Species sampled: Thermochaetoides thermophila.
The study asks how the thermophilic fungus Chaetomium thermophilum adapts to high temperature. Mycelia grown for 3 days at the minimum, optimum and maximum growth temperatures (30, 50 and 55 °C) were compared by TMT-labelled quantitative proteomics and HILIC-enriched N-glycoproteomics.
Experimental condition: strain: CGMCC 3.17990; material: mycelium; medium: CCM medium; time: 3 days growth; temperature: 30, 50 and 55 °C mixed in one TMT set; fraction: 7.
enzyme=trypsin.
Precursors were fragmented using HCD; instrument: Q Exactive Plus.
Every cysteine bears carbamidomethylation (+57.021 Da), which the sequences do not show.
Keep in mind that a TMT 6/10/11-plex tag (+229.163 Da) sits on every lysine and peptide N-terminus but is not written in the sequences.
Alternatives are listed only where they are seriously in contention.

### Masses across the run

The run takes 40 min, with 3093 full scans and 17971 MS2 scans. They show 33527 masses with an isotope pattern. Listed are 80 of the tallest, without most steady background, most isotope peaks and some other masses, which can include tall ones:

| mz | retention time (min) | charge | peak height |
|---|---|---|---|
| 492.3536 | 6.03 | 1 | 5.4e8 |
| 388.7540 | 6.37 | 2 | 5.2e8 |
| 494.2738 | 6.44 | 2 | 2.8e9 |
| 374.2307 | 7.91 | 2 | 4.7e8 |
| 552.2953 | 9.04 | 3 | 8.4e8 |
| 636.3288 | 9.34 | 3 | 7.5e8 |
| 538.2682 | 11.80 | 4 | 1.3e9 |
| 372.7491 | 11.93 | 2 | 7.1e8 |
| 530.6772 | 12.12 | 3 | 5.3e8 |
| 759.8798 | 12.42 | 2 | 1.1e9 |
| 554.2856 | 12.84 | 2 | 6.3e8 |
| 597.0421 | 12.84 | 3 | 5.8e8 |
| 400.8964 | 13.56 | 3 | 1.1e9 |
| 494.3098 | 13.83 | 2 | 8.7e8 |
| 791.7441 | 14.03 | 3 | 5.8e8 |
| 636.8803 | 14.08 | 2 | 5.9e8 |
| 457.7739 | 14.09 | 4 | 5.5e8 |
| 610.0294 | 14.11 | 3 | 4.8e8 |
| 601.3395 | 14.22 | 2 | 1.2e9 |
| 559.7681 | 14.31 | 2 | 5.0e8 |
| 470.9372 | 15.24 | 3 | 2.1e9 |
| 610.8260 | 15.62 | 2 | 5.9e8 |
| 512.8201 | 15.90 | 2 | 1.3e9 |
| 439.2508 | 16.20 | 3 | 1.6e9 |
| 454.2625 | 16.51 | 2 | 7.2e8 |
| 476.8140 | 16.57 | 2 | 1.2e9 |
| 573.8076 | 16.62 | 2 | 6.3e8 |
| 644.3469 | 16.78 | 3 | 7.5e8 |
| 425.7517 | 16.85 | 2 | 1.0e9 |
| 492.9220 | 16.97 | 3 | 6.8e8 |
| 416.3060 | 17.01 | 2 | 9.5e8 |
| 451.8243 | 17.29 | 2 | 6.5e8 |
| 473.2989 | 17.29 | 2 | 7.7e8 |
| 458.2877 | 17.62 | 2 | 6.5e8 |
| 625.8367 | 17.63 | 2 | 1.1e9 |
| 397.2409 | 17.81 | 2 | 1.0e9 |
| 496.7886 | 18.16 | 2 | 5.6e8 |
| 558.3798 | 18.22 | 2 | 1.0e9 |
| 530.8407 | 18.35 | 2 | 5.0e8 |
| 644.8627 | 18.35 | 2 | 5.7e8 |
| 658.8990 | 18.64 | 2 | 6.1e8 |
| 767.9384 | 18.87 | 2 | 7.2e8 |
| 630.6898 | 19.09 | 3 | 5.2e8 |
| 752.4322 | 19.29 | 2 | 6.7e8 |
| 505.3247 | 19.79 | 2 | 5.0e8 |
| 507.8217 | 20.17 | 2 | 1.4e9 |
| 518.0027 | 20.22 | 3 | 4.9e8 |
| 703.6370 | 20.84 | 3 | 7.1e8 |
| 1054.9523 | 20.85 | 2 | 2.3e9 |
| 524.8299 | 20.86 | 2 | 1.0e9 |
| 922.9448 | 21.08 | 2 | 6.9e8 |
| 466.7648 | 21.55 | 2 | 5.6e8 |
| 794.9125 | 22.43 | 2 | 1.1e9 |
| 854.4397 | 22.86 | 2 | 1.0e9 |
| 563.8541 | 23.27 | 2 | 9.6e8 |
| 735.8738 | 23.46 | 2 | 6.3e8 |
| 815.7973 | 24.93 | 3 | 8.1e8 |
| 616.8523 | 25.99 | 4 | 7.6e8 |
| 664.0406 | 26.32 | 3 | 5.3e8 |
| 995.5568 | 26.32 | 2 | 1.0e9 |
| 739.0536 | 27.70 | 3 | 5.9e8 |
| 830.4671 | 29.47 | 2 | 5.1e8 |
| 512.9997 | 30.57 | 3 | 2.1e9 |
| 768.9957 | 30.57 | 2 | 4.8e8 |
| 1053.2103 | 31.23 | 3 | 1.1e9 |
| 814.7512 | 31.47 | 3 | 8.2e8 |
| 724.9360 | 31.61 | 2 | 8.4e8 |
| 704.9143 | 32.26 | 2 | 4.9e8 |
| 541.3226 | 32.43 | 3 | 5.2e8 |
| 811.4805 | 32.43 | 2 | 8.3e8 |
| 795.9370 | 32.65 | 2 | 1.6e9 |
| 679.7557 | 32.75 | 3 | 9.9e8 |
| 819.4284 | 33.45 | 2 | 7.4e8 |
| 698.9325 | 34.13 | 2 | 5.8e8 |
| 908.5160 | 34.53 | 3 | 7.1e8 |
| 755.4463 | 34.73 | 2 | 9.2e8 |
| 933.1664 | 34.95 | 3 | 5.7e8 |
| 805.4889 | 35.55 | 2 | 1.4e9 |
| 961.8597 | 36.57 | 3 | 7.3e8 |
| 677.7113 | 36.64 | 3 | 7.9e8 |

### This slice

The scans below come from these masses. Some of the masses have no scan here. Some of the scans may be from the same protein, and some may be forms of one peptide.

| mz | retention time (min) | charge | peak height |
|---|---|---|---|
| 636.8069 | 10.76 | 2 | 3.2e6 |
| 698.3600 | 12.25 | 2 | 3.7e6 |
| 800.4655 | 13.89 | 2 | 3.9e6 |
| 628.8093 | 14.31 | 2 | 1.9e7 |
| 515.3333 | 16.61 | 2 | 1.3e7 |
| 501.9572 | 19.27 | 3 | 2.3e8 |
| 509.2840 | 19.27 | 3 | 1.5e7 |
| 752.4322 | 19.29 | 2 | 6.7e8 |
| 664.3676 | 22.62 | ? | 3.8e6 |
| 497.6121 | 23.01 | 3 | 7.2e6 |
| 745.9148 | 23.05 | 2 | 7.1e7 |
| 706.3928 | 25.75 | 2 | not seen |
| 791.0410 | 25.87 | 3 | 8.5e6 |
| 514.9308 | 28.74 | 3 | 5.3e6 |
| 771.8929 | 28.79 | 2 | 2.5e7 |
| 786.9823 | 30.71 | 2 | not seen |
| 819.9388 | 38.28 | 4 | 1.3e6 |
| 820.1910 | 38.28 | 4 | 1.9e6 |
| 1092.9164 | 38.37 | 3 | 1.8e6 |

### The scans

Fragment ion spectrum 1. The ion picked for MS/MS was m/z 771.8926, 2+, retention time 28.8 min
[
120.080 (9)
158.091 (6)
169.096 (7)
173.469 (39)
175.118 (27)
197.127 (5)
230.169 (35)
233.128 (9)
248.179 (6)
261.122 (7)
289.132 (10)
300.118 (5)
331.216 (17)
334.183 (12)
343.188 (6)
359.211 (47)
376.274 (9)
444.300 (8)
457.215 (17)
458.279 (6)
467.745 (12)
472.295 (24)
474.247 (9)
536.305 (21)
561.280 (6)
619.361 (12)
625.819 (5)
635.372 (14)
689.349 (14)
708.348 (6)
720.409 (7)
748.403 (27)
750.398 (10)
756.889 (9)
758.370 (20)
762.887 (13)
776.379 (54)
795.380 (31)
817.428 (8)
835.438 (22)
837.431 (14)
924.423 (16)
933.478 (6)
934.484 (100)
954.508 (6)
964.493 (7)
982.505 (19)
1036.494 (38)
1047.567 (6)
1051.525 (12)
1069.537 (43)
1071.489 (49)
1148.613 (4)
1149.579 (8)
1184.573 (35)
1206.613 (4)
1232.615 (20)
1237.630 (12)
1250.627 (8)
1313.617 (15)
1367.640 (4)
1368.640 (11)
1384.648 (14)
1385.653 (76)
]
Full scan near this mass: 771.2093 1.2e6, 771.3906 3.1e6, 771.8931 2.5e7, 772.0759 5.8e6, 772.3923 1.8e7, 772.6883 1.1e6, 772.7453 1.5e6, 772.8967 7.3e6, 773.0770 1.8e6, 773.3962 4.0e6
Ions assigned:
175.118 y1 +R
474.247 y4 +PAM
561.280 y5 +S
708.348 y6 +F
795.380 y7 +S
924.423 y8 +E
1071.489 y9 +F
1184.573 y10 +I
359.211 b1 +E
472.295 b2 +I
619.361 b3 +F
748.403 b4 +E
835.438 b5 +S
982.505 b6 +F
1069.537 b7 +S
1237.630 b9 +PA
158.091 y1-NH3
289.132 y2-NH3
817.428 b5-H2O
964.493 b6-H2O
1051.525 b7-H2O
331.216 a1
444.300 a2
720.409 a4
954.508 a6
762.887 precursor-H2O++
169.096 int(PA)
120.080 imm. F
230.169 whole tag
Proposed peptide: EIFESFSPAMR
Assignment confidence: 99%

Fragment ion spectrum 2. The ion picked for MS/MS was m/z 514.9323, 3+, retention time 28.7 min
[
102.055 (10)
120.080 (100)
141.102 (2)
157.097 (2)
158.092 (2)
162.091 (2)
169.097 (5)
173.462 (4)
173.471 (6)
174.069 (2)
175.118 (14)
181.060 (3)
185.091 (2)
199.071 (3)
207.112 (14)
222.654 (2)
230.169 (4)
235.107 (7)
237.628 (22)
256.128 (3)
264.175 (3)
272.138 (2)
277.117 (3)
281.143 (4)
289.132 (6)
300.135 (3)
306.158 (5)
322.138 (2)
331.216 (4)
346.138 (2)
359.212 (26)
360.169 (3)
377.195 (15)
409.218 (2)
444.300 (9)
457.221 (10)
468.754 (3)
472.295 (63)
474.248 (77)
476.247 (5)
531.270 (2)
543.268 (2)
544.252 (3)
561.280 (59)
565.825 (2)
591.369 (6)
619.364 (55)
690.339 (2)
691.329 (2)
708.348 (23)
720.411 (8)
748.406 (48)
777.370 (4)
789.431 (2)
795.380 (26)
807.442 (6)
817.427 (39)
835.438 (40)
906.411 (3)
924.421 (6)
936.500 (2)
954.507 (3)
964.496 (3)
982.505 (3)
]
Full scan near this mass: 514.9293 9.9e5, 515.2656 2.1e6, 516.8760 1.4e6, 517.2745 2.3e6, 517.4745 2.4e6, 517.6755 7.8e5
Same neutral mass as scan 1, at another charge and at about the same time. Recurring here: that scan's b5, b6, y1, y4, y5, y6, y7 and y8.
Ions assigned:
175.118 y1 +R
306.158 y2 +M
377.195 y3 +A
474.248 y4 +P
237.628 y4++
561.280 y5 +S
281.143 y5++
708.348 y6 +F
795.380 y7 +S
924.421 y8 +E
359.212 b1 +E
472.295 b2 +I
619.364 b3 +F
748.406 b4 +E
835.438 b5 +S
982.505 b6 +F
158.092 y1-NH3
289.132 y2-NH3
360.169 y3-NH3
457.221 y4-NH3
543.268 y5-H2O
544.252 y5-NH3
272.138 y5-H2O++
690.339 y6-H2O
777.370 y7-H2O
906.411 y8-H2O
817.427 b5-H2O
964.496 b6-H2O
331.216 a1
444.300 a2
591.369 a3
720.411 a4
807.442 a5
954.507 a6
141.102 int(PA-CO)
157.097 int(SP-CO)
169.097 int(PA)
185.091 int(SP)
207.112 int(SF-CO)
235.107 int(SF)
256.128 int(SPA)
277.117 int(FE)
300.135 int(PAM)
322.138 int(SFS)
102.055 imm. E
120.080 imm. F
230.169 whole tag
Proposed peptide: EIFESFSPAMR
Assignment confidence: 99%

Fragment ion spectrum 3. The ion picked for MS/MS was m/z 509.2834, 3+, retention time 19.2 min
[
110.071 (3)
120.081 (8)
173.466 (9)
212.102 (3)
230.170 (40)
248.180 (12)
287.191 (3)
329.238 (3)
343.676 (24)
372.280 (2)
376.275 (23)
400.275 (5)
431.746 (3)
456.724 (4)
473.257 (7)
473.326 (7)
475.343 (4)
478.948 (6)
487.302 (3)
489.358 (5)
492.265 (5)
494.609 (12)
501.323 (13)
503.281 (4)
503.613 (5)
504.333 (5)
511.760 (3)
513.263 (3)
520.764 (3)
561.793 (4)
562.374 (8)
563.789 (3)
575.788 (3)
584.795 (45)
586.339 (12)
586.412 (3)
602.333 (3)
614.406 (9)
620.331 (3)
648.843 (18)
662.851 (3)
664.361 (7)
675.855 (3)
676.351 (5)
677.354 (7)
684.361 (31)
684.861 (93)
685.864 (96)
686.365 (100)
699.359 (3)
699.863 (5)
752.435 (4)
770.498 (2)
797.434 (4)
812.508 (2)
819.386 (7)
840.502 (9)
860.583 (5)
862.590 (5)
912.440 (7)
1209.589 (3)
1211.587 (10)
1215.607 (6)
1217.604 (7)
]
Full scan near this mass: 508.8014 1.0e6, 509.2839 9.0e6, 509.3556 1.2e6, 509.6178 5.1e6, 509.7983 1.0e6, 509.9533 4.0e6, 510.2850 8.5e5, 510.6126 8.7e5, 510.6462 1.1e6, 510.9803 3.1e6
Ions assigned:
376.275 y1 +K
504.333 y2 +Q
664.361 y3 +C
912.440 y5 +PE(+21.98)
456.724 y5++
513.263 y6++ +I
563.789 y7++ +T
620.331 y8++ +L
287.191 b1 +G
400.275 b2 +L
501.323 b3 +T
614.406 b4 +I
487.302 y2-NH3
372.280 a2
473.326 a3
586.412 a4
503.281 precursor-H2O+++
503.613 precursor-NH3+++
230.170 whole tag
Proposed peptide: GLTIPECQK plus a sodium ion in place of a proton (+21.982 Da), site not determined
Assignment confidence: 40%

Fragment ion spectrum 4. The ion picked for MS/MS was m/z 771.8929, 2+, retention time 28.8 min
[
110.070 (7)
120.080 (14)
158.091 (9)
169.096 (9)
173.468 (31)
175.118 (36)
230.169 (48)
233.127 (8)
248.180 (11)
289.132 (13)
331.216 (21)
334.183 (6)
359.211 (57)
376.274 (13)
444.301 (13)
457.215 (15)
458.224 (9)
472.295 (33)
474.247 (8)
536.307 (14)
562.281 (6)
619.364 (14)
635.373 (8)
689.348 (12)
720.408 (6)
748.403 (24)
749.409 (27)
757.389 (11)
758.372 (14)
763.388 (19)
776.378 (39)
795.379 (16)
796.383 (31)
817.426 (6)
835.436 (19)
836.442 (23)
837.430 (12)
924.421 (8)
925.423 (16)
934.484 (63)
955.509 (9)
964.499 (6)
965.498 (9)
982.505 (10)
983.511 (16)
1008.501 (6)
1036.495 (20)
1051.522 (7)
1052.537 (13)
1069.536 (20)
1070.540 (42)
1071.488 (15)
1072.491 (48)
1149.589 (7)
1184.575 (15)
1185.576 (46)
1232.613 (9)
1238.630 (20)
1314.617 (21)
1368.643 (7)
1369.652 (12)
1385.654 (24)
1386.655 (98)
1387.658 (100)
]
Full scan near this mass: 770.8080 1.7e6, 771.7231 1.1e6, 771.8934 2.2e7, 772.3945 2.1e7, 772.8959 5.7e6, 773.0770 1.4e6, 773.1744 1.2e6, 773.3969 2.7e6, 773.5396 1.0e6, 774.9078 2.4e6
Same precursor as scan 1 and at about the same time. Shared peaks include that scan's b6, b7, y1, y4, y7, y8, y9 and y10.
Ions assigned:
175.118 y1 +R
474.247 y4 +PAM
795.379 y7 +SFS
924.421 y8 +E
1071.488 y9 +F
1184.575 y10 +I
359.211 b1 +E
472.295 b2 +I
619.364 b3 +F
748.403 b4 +E
835.436 b5 +S
982.505 b6 +F
1069.536 b7 +S
158.091 y1-NH3
289.132 y2-NH3
817.426 b5-H2O
964.499 b6-H2O
1051.522 b7-H2O
331.216 a1
444.301 a2
720.408 a4
120.080 imm. F
230.169 whole tag
Proposed peptide: EIFESFSPAMR
Assignment confidence: 99%

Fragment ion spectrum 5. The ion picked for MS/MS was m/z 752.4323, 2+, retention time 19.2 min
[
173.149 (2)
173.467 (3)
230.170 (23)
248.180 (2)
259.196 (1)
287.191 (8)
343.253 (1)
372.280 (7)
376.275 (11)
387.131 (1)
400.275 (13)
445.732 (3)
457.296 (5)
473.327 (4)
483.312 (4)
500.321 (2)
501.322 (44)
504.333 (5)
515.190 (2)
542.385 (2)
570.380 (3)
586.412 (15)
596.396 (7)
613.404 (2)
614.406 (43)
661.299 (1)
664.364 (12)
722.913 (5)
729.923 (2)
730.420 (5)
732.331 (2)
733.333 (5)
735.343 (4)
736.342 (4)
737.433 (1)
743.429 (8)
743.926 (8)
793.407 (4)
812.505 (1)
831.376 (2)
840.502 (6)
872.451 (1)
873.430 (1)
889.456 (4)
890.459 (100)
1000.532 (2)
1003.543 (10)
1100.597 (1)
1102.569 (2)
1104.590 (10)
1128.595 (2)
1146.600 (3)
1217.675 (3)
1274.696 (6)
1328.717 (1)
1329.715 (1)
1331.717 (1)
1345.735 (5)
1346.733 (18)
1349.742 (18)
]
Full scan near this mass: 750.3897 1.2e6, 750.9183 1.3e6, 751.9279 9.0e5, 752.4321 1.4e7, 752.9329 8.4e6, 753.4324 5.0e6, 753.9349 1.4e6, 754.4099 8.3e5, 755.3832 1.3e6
Ions assigned:
376.275 y1 +K
504.333 y2 +Q
664.364 y3 +C
793.407 y4 +E
890.459 y5 +P
445.732 y5++
1003.543 y6 +I
1104.590 y7 +T
1217.675 y8 +L
287.191 b1 +G
400.275 b2 +L
501.322 b3 +T
614.406 b4 +I
840.502 b6 +PE
1000.532 b7 +C
1128.595 b8 +Q
872.451 y5-H2O
873.430 y5-NH3
483.312 b3-H2O
596.396 b4-H2O
259.196 a1
372.280 a2
473.327 a3
586.412 a4
812.505 a6
1100.597 a8
743.429 precursor-H2O++
743.926 precursor-NH3++
387.131 int(PEC)
515.190 int(PECQ)
230.170 whole tag
Proposed peptide: GLTIPECQK
Assignment confidence: 99%

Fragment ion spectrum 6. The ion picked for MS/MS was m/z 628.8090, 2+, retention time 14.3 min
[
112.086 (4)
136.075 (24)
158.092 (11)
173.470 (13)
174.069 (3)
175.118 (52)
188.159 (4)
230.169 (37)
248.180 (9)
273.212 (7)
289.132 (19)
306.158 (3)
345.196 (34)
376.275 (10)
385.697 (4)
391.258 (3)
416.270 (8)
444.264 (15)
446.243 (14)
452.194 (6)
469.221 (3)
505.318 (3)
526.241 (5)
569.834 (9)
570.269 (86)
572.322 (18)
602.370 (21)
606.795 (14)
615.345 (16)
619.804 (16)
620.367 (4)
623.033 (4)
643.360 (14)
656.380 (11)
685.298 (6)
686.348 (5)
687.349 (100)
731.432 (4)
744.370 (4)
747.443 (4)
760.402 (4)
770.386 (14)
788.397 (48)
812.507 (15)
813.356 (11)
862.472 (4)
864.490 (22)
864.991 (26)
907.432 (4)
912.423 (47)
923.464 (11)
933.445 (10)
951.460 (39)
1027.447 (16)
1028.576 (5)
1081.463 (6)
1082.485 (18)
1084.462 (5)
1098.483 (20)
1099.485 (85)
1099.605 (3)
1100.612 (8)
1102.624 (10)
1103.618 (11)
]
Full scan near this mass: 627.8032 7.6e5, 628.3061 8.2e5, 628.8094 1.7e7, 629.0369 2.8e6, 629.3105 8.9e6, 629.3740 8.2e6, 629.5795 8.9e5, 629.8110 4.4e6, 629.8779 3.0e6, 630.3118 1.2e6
Ions assigned:
175.118 y1 +R
306.158 y2 +M
469.221 y3 +Y
570.269 y4 +T
685.298 y5 +D
813.356 y6 +Q
912.423 y7 +V
345.196 b1 +D
444.264 b2 +V
572.322 b3 +Q
687.349 b4 +D
788.397 b5 +T
951.460 b6 +Y
158.092 y1-NH3
289.132 y2-NH3
452.194 y3-NH3
770.386 b5-H2O
933.445 b6-H2O
416.270 a2
760.402 a5
923.464 a6
619.804 precursor-H2O++
112.086 imm. R-NH3
136.075 imm. Y
230.169 whole tag
Proposed peptide: DVQDTYMR
Assignment confidence: 99%

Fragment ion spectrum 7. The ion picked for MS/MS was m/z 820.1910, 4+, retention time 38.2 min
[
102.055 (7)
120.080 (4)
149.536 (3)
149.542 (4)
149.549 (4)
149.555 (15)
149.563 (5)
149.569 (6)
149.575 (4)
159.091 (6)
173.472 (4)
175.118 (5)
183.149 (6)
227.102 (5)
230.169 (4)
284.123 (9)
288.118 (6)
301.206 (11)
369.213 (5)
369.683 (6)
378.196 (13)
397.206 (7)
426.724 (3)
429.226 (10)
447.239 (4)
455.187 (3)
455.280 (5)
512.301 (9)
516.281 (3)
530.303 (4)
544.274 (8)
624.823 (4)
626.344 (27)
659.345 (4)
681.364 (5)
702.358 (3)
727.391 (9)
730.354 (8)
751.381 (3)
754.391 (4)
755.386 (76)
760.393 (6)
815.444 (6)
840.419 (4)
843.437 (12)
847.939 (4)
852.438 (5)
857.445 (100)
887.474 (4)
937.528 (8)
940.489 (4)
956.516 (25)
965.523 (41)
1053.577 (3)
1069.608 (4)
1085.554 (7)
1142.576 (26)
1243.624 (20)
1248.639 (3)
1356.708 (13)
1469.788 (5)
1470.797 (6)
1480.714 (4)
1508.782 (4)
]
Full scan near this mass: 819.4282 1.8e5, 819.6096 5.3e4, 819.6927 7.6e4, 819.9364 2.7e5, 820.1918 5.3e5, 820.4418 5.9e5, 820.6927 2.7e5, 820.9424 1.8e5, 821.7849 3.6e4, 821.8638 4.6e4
Ions assigned:
175.118 y1 +R
530.303 y4 +QQV
659.345 y5 +E
760.393 y6 +T
857.445 y7 +P
429.226 y7++
956.516 y8 +V
1085.554 y9 +E
1142.576 y10 +G
1243.624 y11 +T
1356.708 y12 +L
1469.788 y13 +L
301.206 b1 +A
455.280 b3 +PG
512.301 b4 +G
626.344 b5 +N
755.386 b6 +E
852.438 b7 +P
965.523 b8 +L
1248.639 b11 +PEG
1508.782 b13 +LF
840.419 y7-NH3
727.391 a6
937.528 a8
815.444 precursor-H2O++++
227.102 int(EP)
284.123 int(PEG)
288.118 int(TGE)
397.206 int(LPEG)
447.239 int(LFW)
455.187 int(PGGNE)
544.274 int(PEGLF)
730.354 int(PEGLFW)
102.055 imm. E
120.080 imm. F
159.091 imm. W
230.169 whole tag
1470.797 y13 13C
Proposed peptide: APGGNEPLPEGLFWLLLTGEVPTEQQVR via the M+1 peak
Assignment confidence: 99%

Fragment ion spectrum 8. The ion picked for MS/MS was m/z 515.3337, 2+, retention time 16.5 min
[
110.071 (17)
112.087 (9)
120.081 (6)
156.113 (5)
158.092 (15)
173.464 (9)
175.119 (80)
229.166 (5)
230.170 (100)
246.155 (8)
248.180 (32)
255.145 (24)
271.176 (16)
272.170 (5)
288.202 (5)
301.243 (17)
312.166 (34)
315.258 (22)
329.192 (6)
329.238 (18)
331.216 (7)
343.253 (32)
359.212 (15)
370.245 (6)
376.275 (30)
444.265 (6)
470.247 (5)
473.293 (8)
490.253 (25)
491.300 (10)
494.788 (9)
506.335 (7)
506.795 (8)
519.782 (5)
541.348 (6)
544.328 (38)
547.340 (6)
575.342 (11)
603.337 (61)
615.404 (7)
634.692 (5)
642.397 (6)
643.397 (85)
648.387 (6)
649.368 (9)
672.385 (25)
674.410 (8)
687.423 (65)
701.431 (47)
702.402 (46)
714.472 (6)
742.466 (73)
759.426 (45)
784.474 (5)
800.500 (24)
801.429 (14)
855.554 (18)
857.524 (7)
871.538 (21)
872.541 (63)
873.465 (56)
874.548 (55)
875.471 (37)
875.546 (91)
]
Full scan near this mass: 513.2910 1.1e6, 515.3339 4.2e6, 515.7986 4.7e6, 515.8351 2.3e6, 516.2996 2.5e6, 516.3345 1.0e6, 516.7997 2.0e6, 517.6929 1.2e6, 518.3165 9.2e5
Ions assigned:
175.119 y1 +R
288.202 y2 +L
701.431 y7
329.238 b1 +V
473.293 b3 +GS
544.328 b4 +A
643.397 b5 +V
742.466 b6 +V
855.554 b7 +L
158.092 y1-NH3
271.176 y2-NH3
370.245 y3-NH3
301.243 a1
615.404 a5
714.472 a6
506.335 precursor-H2O++
112.087 imm. R-NH3
230.170 whole tag
Proposed peptide: VGSAVVLR
Assignment confidence: 99%
Apparently also in the isolation window: EMLVGPR, 2+, precursor 515.80. Ions: y2 272.170, y3 329.192, b2 490.253, y5 541.348, b3 603.337, y6 672.385, b4 702.402, b5 759.426

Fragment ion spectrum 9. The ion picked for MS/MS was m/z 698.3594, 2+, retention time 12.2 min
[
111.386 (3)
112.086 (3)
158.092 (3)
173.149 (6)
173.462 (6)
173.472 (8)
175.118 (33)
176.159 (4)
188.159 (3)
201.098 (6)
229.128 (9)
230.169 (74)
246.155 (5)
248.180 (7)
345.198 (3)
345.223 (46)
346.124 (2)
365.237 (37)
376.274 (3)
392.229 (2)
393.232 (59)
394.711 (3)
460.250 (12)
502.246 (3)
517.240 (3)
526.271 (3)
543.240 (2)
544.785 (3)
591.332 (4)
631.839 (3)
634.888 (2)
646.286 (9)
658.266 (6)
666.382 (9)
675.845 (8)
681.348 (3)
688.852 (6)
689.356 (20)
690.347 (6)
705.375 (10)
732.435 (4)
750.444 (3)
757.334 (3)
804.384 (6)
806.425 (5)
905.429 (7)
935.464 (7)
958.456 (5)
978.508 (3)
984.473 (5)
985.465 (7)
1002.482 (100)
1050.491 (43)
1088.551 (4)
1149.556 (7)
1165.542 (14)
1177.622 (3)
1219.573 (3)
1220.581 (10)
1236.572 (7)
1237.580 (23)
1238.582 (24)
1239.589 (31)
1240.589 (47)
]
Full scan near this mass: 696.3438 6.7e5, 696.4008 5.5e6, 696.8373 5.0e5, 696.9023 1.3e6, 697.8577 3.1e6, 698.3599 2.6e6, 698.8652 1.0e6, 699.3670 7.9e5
Ions assigned:
175.118 y1 +R
246.155 y2 +A
345.223 y3 +V
460.250 y4 +D
804.384 y7 +NTE
905.429 y8 +T
1002.482 y9 +P
393.232 b1 +Y
591.332 b3 +PT
705.375 b4 +N
806.425 b5 +T
935.464 b6 +E
1050.491 b7 +D
1149.556 b8 +V
158.092 y1-NH3
229.128 y2-NH3
984.473 y9-H2O
365.237 a1
688.852 precursor-H2O++
346.124 int(TED)
543.240 int(PTNTE)
658.266 int(PTNTED)
112.086 imm. R-NH3
230.169 whole tag
689.356 precursor-H2O++ 13C
Proposed peptide: YPTNTEDVAR via the M+1 peak
Assignment confidence: 99%

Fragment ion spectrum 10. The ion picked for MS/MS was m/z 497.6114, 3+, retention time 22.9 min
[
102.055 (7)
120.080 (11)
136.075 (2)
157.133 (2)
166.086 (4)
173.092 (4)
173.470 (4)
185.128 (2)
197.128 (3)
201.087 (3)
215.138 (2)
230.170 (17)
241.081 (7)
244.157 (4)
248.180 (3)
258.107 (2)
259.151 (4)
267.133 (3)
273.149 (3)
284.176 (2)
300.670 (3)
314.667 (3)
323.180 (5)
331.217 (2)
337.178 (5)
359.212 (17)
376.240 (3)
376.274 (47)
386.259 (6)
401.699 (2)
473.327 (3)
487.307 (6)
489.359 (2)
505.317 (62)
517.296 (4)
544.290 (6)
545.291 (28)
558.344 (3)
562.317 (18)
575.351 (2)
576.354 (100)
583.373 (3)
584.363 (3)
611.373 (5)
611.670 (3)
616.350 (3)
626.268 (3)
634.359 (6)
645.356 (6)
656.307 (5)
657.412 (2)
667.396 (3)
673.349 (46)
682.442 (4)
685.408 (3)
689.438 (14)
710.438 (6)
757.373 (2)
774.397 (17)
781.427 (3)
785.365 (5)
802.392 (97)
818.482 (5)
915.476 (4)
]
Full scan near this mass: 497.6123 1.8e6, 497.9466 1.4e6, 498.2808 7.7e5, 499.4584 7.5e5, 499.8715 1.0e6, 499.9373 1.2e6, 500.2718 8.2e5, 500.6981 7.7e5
Ions assigned:
376.274 y1 +K
505.317 y2 +E
576.354 y3 +A
689.438 y4 +I
818.482 y5 +E
359.212 b1 +E
545.291 b2 +W
673.349 b3 +Q
802.392 b4 +E
915.476 b5 +I
487.307 y2-H2O
244.157 y2-H2O++
558.344 y3-H2O
785.365 b4-NH3
331.217 a1
517.296 a2
645.356 a3
774.397 a4
157.133 int(IA-CO)
173.092 int(AE-CO)
185.128 int(IA)
201.087 int(AE)
258.107 int(QE)
102.055 imm. E
230.170 whole tag
Proposed peptide: EWQEIAEK
Assignment confidence: 99%

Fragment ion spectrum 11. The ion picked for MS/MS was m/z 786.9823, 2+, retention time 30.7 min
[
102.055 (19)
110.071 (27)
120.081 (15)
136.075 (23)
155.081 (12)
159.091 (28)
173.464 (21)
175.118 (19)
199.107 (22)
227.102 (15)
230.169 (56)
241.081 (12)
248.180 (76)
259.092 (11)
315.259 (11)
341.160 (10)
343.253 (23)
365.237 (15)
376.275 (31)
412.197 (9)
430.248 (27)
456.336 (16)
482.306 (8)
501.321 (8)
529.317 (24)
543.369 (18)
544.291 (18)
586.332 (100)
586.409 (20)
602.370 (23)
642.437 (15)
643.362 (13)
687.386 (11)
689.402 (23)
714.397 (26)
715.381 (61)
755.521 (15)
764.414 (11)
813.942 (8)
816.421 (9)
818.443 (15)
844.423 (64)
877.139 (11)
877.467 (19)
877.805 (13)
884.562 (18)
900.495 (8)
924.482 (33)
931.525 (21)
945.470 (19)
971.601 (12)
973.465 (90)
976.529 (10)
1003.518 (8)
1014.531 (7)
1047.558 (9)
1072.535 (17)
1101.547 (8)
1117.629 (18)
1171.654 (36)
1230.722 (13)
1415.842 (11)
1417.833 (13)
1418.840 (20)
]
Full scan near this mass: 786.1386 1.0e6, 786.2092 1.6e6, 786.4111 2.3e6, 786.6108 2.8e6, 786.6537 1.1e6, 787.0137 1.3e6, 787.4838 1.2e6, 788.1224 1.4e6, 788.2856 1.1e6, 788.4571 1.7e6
Ions assigned:
376.275 y1 +K
602.370 y3 +PE
689.402 y4 +S
818.443 y5 +E
931.525 y6 +L
1117.629 y8 +SV
1230.722 y9 +L
343.253 b1 +L
456.336 b2 +L
543.369 b3 +S
642.437 b4 +V
755.521 b5 +L
884.562 b6 +E
971.601 b7 +S
315.259 a1
102.055 imm. E
230.169 whole tag
Proposed peptide: LLSVLESPEK
Assignment confidence: 99%

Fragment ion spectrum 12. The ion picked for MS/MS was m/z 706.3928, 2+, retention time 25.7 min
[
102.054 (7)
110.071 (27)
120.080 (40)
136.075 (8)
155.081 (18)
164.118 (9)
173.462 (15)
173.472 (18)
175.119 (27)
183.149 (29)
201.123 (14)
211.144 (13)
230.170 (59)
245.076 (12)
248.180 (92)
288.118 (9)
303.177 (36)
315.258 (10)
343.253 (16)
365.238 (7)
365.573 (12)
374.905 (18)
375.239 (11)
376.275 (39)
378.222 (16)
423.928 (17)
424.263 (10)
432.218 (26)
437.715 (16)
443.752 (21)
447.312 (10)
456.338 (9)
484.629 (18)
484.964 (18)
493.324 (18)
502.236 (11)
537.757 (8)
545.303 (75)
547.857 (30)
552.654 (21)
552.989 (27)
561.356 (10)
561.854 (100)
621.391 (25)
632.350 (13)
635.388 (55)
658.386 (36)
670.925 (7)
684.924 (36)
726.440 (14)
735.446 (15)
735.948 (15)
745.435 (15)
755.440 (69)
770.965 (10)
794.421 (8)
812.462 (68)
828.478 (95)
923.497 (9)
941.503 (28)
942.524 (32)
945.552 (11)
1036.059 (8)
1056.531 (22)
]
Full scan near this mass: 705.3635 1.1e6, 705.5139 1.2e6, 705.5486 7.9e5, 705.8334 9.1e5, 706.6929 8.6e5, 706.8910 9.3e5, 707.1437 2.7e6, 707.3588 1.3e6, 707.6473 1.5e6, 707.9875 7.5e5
Ions assigned: no ion series assigned
Proposed peptide: not identified

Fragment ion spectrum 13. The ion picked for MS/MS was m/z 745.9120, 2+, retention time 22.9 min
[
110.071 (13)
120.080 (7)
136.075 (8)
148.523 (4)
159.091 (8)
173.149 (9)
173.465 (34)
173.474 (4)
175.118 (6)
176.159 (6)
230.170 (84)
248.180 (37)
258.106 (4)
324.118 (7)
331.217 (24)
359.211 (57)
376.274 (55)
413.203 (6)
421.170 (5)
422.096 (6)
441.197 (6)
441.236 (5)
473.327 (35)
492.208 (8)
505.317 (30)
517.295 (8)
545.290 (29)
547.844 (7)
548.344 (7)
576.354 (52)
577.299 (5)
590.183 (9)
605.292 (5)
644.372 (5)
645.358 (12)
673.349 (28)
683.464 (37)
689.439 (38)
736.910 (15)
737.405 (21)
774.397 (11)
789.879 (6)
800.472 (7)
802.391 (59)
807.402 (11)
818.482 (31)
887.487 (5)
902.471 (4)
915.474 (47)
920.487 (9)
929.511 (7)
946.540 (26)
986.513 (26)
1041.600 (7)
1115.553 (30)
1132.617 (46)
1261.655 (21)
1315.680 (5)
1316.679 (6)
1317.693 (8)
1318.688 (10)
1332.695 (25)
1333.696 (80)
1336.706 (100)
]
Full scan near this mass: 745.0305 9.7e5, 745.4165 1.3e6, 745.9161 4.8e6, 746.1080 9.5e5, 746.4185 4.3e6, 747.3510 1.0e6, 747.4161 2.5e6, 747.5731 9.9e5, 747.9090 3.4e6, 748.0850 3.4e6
The same neutral mass as scan 10, in a different charge state and at about the same time. The peaks in common include scan 10's b3, b4, b5, y1, y2, y3, y4 and y5.
Ions assigned:
376.274 y1 +K
505.317 y2 +E
576.354 y3 +A
689.439 y4 +I
818.482 y5 +E
946.540 y6 +Q
1132.617 y7 +W
359.211 b1 +E
545.290 b2 +W
673.349 b3 +Q
802.391 b4 +E
915.474 b5 +I
986.513 b6 +A
1115.553 b7 +E
800.472 y5-H2O
929.511 y6-NH3
331.217 a1
517.295 a2
645.358 a3
774.397 a4
736.910 precursor-H2O++
737.405 precursor-NH3++
258.106 int(QE)
159.091 imm. W
230.170 whole tag
Proposed peptide: EWQEIAEK
Assignment confidence: 99%

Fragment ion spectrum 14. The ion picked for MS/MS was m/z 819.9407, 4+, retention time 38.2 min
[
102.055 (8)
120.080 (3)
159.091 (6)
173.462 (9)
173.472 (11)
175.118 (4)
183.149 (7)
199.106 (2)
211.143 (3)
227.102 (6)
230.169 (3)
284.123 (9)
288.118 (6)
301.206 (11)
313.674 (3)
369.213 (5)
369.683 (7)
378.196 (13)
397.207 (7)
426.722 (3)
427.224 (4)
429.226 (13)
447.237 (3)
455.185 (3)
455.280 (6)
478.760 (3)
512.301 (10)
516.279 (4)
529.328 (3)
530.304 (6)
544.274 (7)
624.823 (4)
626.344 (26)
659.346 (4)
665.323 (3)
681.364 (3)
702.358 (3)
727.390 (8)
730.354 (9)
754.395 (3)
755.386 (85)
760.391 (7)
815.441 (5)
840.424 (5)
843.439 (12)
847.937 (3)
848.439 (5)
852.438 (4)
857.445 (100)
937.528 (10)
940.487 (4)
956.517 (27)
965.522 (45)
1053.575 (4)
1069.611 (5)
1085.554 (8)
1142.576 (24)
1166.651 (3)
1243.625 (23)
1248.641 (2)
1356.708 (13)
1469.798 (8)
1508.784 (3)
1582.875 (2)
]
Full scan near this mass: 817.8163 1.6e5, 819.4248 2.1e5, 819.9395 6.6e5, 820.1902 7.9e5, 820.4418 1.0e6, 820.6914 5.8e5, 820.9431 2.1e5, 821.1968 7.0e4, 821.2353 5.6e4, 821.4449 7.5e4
Ions assigned:
175.118 y1 +R
530.304 y4 +QQV
659.346 y5 +E
760.391 y6 +T
857.445 y7 +P
429.226 y7++
956.517 y8 +V
478.760 y8++
1085.554 y9 +E
1142.576 y10 +G
1243.625 y11 +T
1356.708 y12 +L
1469.798 y13 +L
1582.875 y14 +L
301.206 b1 +A
455.280 b3 +PG
512.301 b4 +G
626.344 b5 +N
755.386 b6 +E
852.438 b7 +P
965.522 b8 +L
1248.641 b11 +PEG
1508.784 b13 +LF
840.424 y7-NH3
727.390 a6
937.528 a8
815.441 precursor-H2O++++
183.149 int(PL-CO)
199.106 int(PT)
211.143 int(PL)
227.102 int(EP)
284.123 int(PEG)
288.118 int(TGE)
397.207 int(LPEG)
447.237 int(LFW)
455.185 int(PGGNE)
544.274 int(PEGLF)
730.354 int(PEGLFW)
102.055 imm. E
120.080 imm. F
159.091 imm. W
230.169 whole tag
Proposed peptide: APGGNEPLPEGLFWLLLTGEVPTEQQVR
Assignment confidence: 99%

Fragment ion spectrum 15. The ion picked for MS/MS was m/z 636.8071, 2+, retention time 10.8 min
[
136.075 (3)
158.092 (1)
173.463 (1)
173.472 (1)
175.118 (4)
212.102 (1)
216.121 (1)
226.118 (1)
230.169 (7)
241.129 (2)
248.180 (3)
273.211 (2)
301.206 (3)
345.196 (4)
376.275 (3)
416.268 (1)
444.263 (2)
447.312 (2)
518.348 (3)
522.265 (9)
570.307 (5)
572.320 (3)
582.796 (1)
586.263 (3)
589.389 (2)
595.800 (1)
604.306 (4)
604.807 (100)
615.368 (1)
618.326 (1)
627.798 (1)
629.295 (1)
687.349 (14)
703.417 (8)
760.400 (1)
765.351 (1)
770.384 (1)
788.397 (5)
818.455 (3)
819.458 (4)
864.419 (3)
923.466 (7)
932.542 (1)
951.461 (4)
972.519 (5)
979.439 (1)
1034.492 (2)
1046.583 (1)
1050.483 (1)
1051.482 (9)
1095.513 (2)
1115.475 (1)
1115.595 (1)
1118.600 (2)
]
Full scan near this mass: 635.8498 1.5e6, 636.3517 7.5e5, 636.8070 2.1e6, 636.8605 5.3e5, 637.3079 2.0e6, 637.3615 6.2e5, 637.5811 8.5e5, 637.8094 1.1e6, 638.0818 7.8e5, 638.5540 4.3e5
Relative to scan 6, this peptide measures about 16.00 Da heavier. The peaks in common include scan 6's b1, b2, b3, b4, b5, b6 and y1. Shifted by that mass: that scan's y4 to 586.263.
Ions assigned:
175.118 y1 +R
586.263 y4 +TYM(+15.99)
345.196 b1 +D
444.263 b2 +V
572.320 b3 +Q
687.349 b4 +D
788.397 b5 +T
951.461 b6 +Y
158.092 y1-NH3
522.265 y4-CH4SO
765.351 y6-CH4SO
864.419 y7-CH4SO
770.384 b5-H2O
1034.492 b7-CH4SO
416.268 a2
760.400 a5
923.466 a6
604.807 precursor-CH4SO++
627.798 precursor-H2O++
136.075 imm. Y
230.169 whole tag
Proposed peptide: DVQDTYM(+15.99)R
Assignment confidence: 99%

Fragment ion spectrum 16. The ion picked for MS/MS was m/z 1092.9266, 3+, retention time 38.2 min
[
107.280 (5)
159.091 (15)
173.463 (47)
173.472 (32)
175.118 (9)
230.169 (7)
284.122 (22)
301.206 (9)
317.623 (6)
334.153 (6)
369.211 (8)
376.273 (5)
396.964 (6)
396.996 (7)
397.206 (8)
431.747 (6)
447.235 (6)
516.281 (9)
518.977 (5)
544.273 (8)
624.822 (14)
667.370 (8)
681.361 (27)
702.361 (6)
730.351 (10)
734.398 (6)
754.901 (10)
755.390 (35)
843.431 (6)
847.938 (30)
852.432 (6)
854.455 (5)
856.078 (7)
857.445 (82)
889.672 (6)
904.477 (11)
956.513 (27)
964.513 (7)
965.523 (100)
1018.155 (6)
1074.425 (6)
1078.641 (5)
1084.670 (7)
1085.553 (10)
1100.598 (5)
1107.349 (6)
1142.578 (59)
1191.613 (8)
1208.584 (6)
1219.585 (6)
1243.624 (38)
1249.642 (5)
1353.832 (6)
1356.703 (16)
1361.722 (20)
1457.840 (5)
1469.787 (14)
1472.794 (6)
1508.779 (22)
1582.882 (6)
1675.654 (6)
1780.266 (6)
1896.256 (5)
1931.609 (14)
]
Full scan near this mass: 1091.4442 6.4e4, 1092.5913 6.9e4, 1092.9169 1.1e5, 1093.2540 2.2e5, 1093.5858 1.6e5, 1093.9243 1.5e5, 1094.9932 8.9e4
Same neutral mass as scan 14, in a different charge state and at about the same time. Recurring here: scan 14's y7, y8, y9, y10, y11, y12, y13 and y14.
Ions assigned:
175.118 y1 +R
857.445 y7
956.513 y8 +V
1085.553 y9 +E
1142.578 y10 +G
1243.624 y11 +T
1356.703 y12 +L
1469.787 y13 +L
1582.882 y14 +L
301.206 b1 +A
755.390 b6
852.432 b7 +P
965.523 b8 +L
1191.613 b10 +PE
1361.722 b12 +GL
1508.779 b13 +F
284.122 int(PEG)
334.153 int(FW)
397.206 int(LPEG)
447.235 int(LFW)
544.273 int(PEGLF)
730.351 int(PEGLFW)
159.091 imm. W
230.169 whole tag
Proposed peptide: APGGNEPLPEGLFWLLLTGEVPTEQQVR
Assignment confidence: 90%

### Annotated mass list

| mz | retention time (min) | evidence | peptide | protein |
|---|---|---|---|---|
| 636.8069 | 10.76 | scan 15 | DVQDTYM(+15.99)R | Hsp90 chaperone protein kinase-targeting subunit (G0S6B8) |
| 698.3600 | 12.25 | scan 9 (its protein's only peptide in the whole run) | YPTNTEDVAR via the M+1 peak | Dtdp-4-dehydrorhamnose reductase-like protein (G0S7S0) (rests on one peptide) |
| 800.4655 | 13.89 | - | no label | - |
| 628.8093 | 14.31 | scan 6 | DVQDTYMR | Hsp90 chaperone protein kinase-targeting subunit (G0S6B8) |
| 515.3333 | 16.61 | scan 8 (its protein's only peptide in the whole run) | VGSAVVLR | Dtdp-4-dehydrorhamnose reductase-like protein (G0S7S0) (rests on one peptide) |
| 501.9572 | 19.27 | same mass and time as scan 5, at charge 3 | GLTIPECQK | Citrate synthase (G0S029) |
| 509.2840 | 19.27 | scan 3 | GLTIPECQK, carrying a sodium ion in place of a proton (+21.982 Da) at an undetermined site (only a guess) | Citrate synthase (G0S029), if the peptide is right |
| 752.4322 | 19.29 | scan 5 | GLTIPECQK | Citrate synthase (G0S029) |
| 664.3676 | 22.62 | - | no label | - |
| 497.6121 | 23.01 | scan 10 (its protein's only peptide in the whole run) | EWQEIAEK | Tyrosine--tRNA ligase (G0S9B8) (rests on one peptide) |
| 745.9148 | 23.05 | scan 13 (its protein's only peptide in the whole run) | EWQEIAEK | Tyrosine--tRNA ligase (G0S9B8) (rests on one peptide) |
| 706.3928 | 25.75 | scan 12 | no label | - |
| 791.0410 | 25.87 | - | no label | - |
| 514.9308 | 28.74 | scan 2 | EIFESFSPAMR | Hsp90 chaperone protein kinase-targeting subunit (G0S6B8) |
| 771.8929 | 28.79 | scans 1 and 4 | EIFESFSPAMR | Hsp90 chaperone protein kinase-targeting subunit (G0S6B8) |
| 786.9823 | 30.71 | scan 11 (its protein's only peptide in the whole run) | LLSVLESPEK | Sacsin/Nov domain-containing protein (G0SGU0) (rests on one peptide) |
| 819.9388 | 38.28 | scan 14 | APGGNEPLPEGLFWLLLTGEVPTEQQVR | Citrate synthase (G0S029) |
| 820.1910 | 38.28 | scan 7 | APGGNEPLPEGLFWLLLTGEVPTEQQVR via the M+1 peak | Citrate synthase (G0S029) |
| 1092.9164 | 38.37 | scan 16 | APGGNEPLPEGLFWLLLTGEVPTEQQVR | Citrate synthase (G0S029) |

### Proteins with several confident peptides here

- Scans 1, 2, 4, 6 and 15: 2 peptides of Hsp90 chaperone protein kinase-targeting subunit (CTHT_0026190, G0S6B8, Chaetomium thermophilum). These scans cover residues 344-351 and 408-418 of its 503 residues.
- Scans 5, 7, 14 and 16: 2 peptides of Citrate synthase (CTHT_0008530, G0S029, Chaetomium thermophilum). These scans cover residues 104-112 and 117-144 of its 473 residues. Scan 3 may belong here too.
- Scans 8 and 9: 2 peptides of Dtdp-4-dehydrorhamnose reductase-like protein (CTHT_0028600, G0S7S0, Chaetomium thermophilum). These scans cover residues 159-166 and 212-221 of its 322 residues.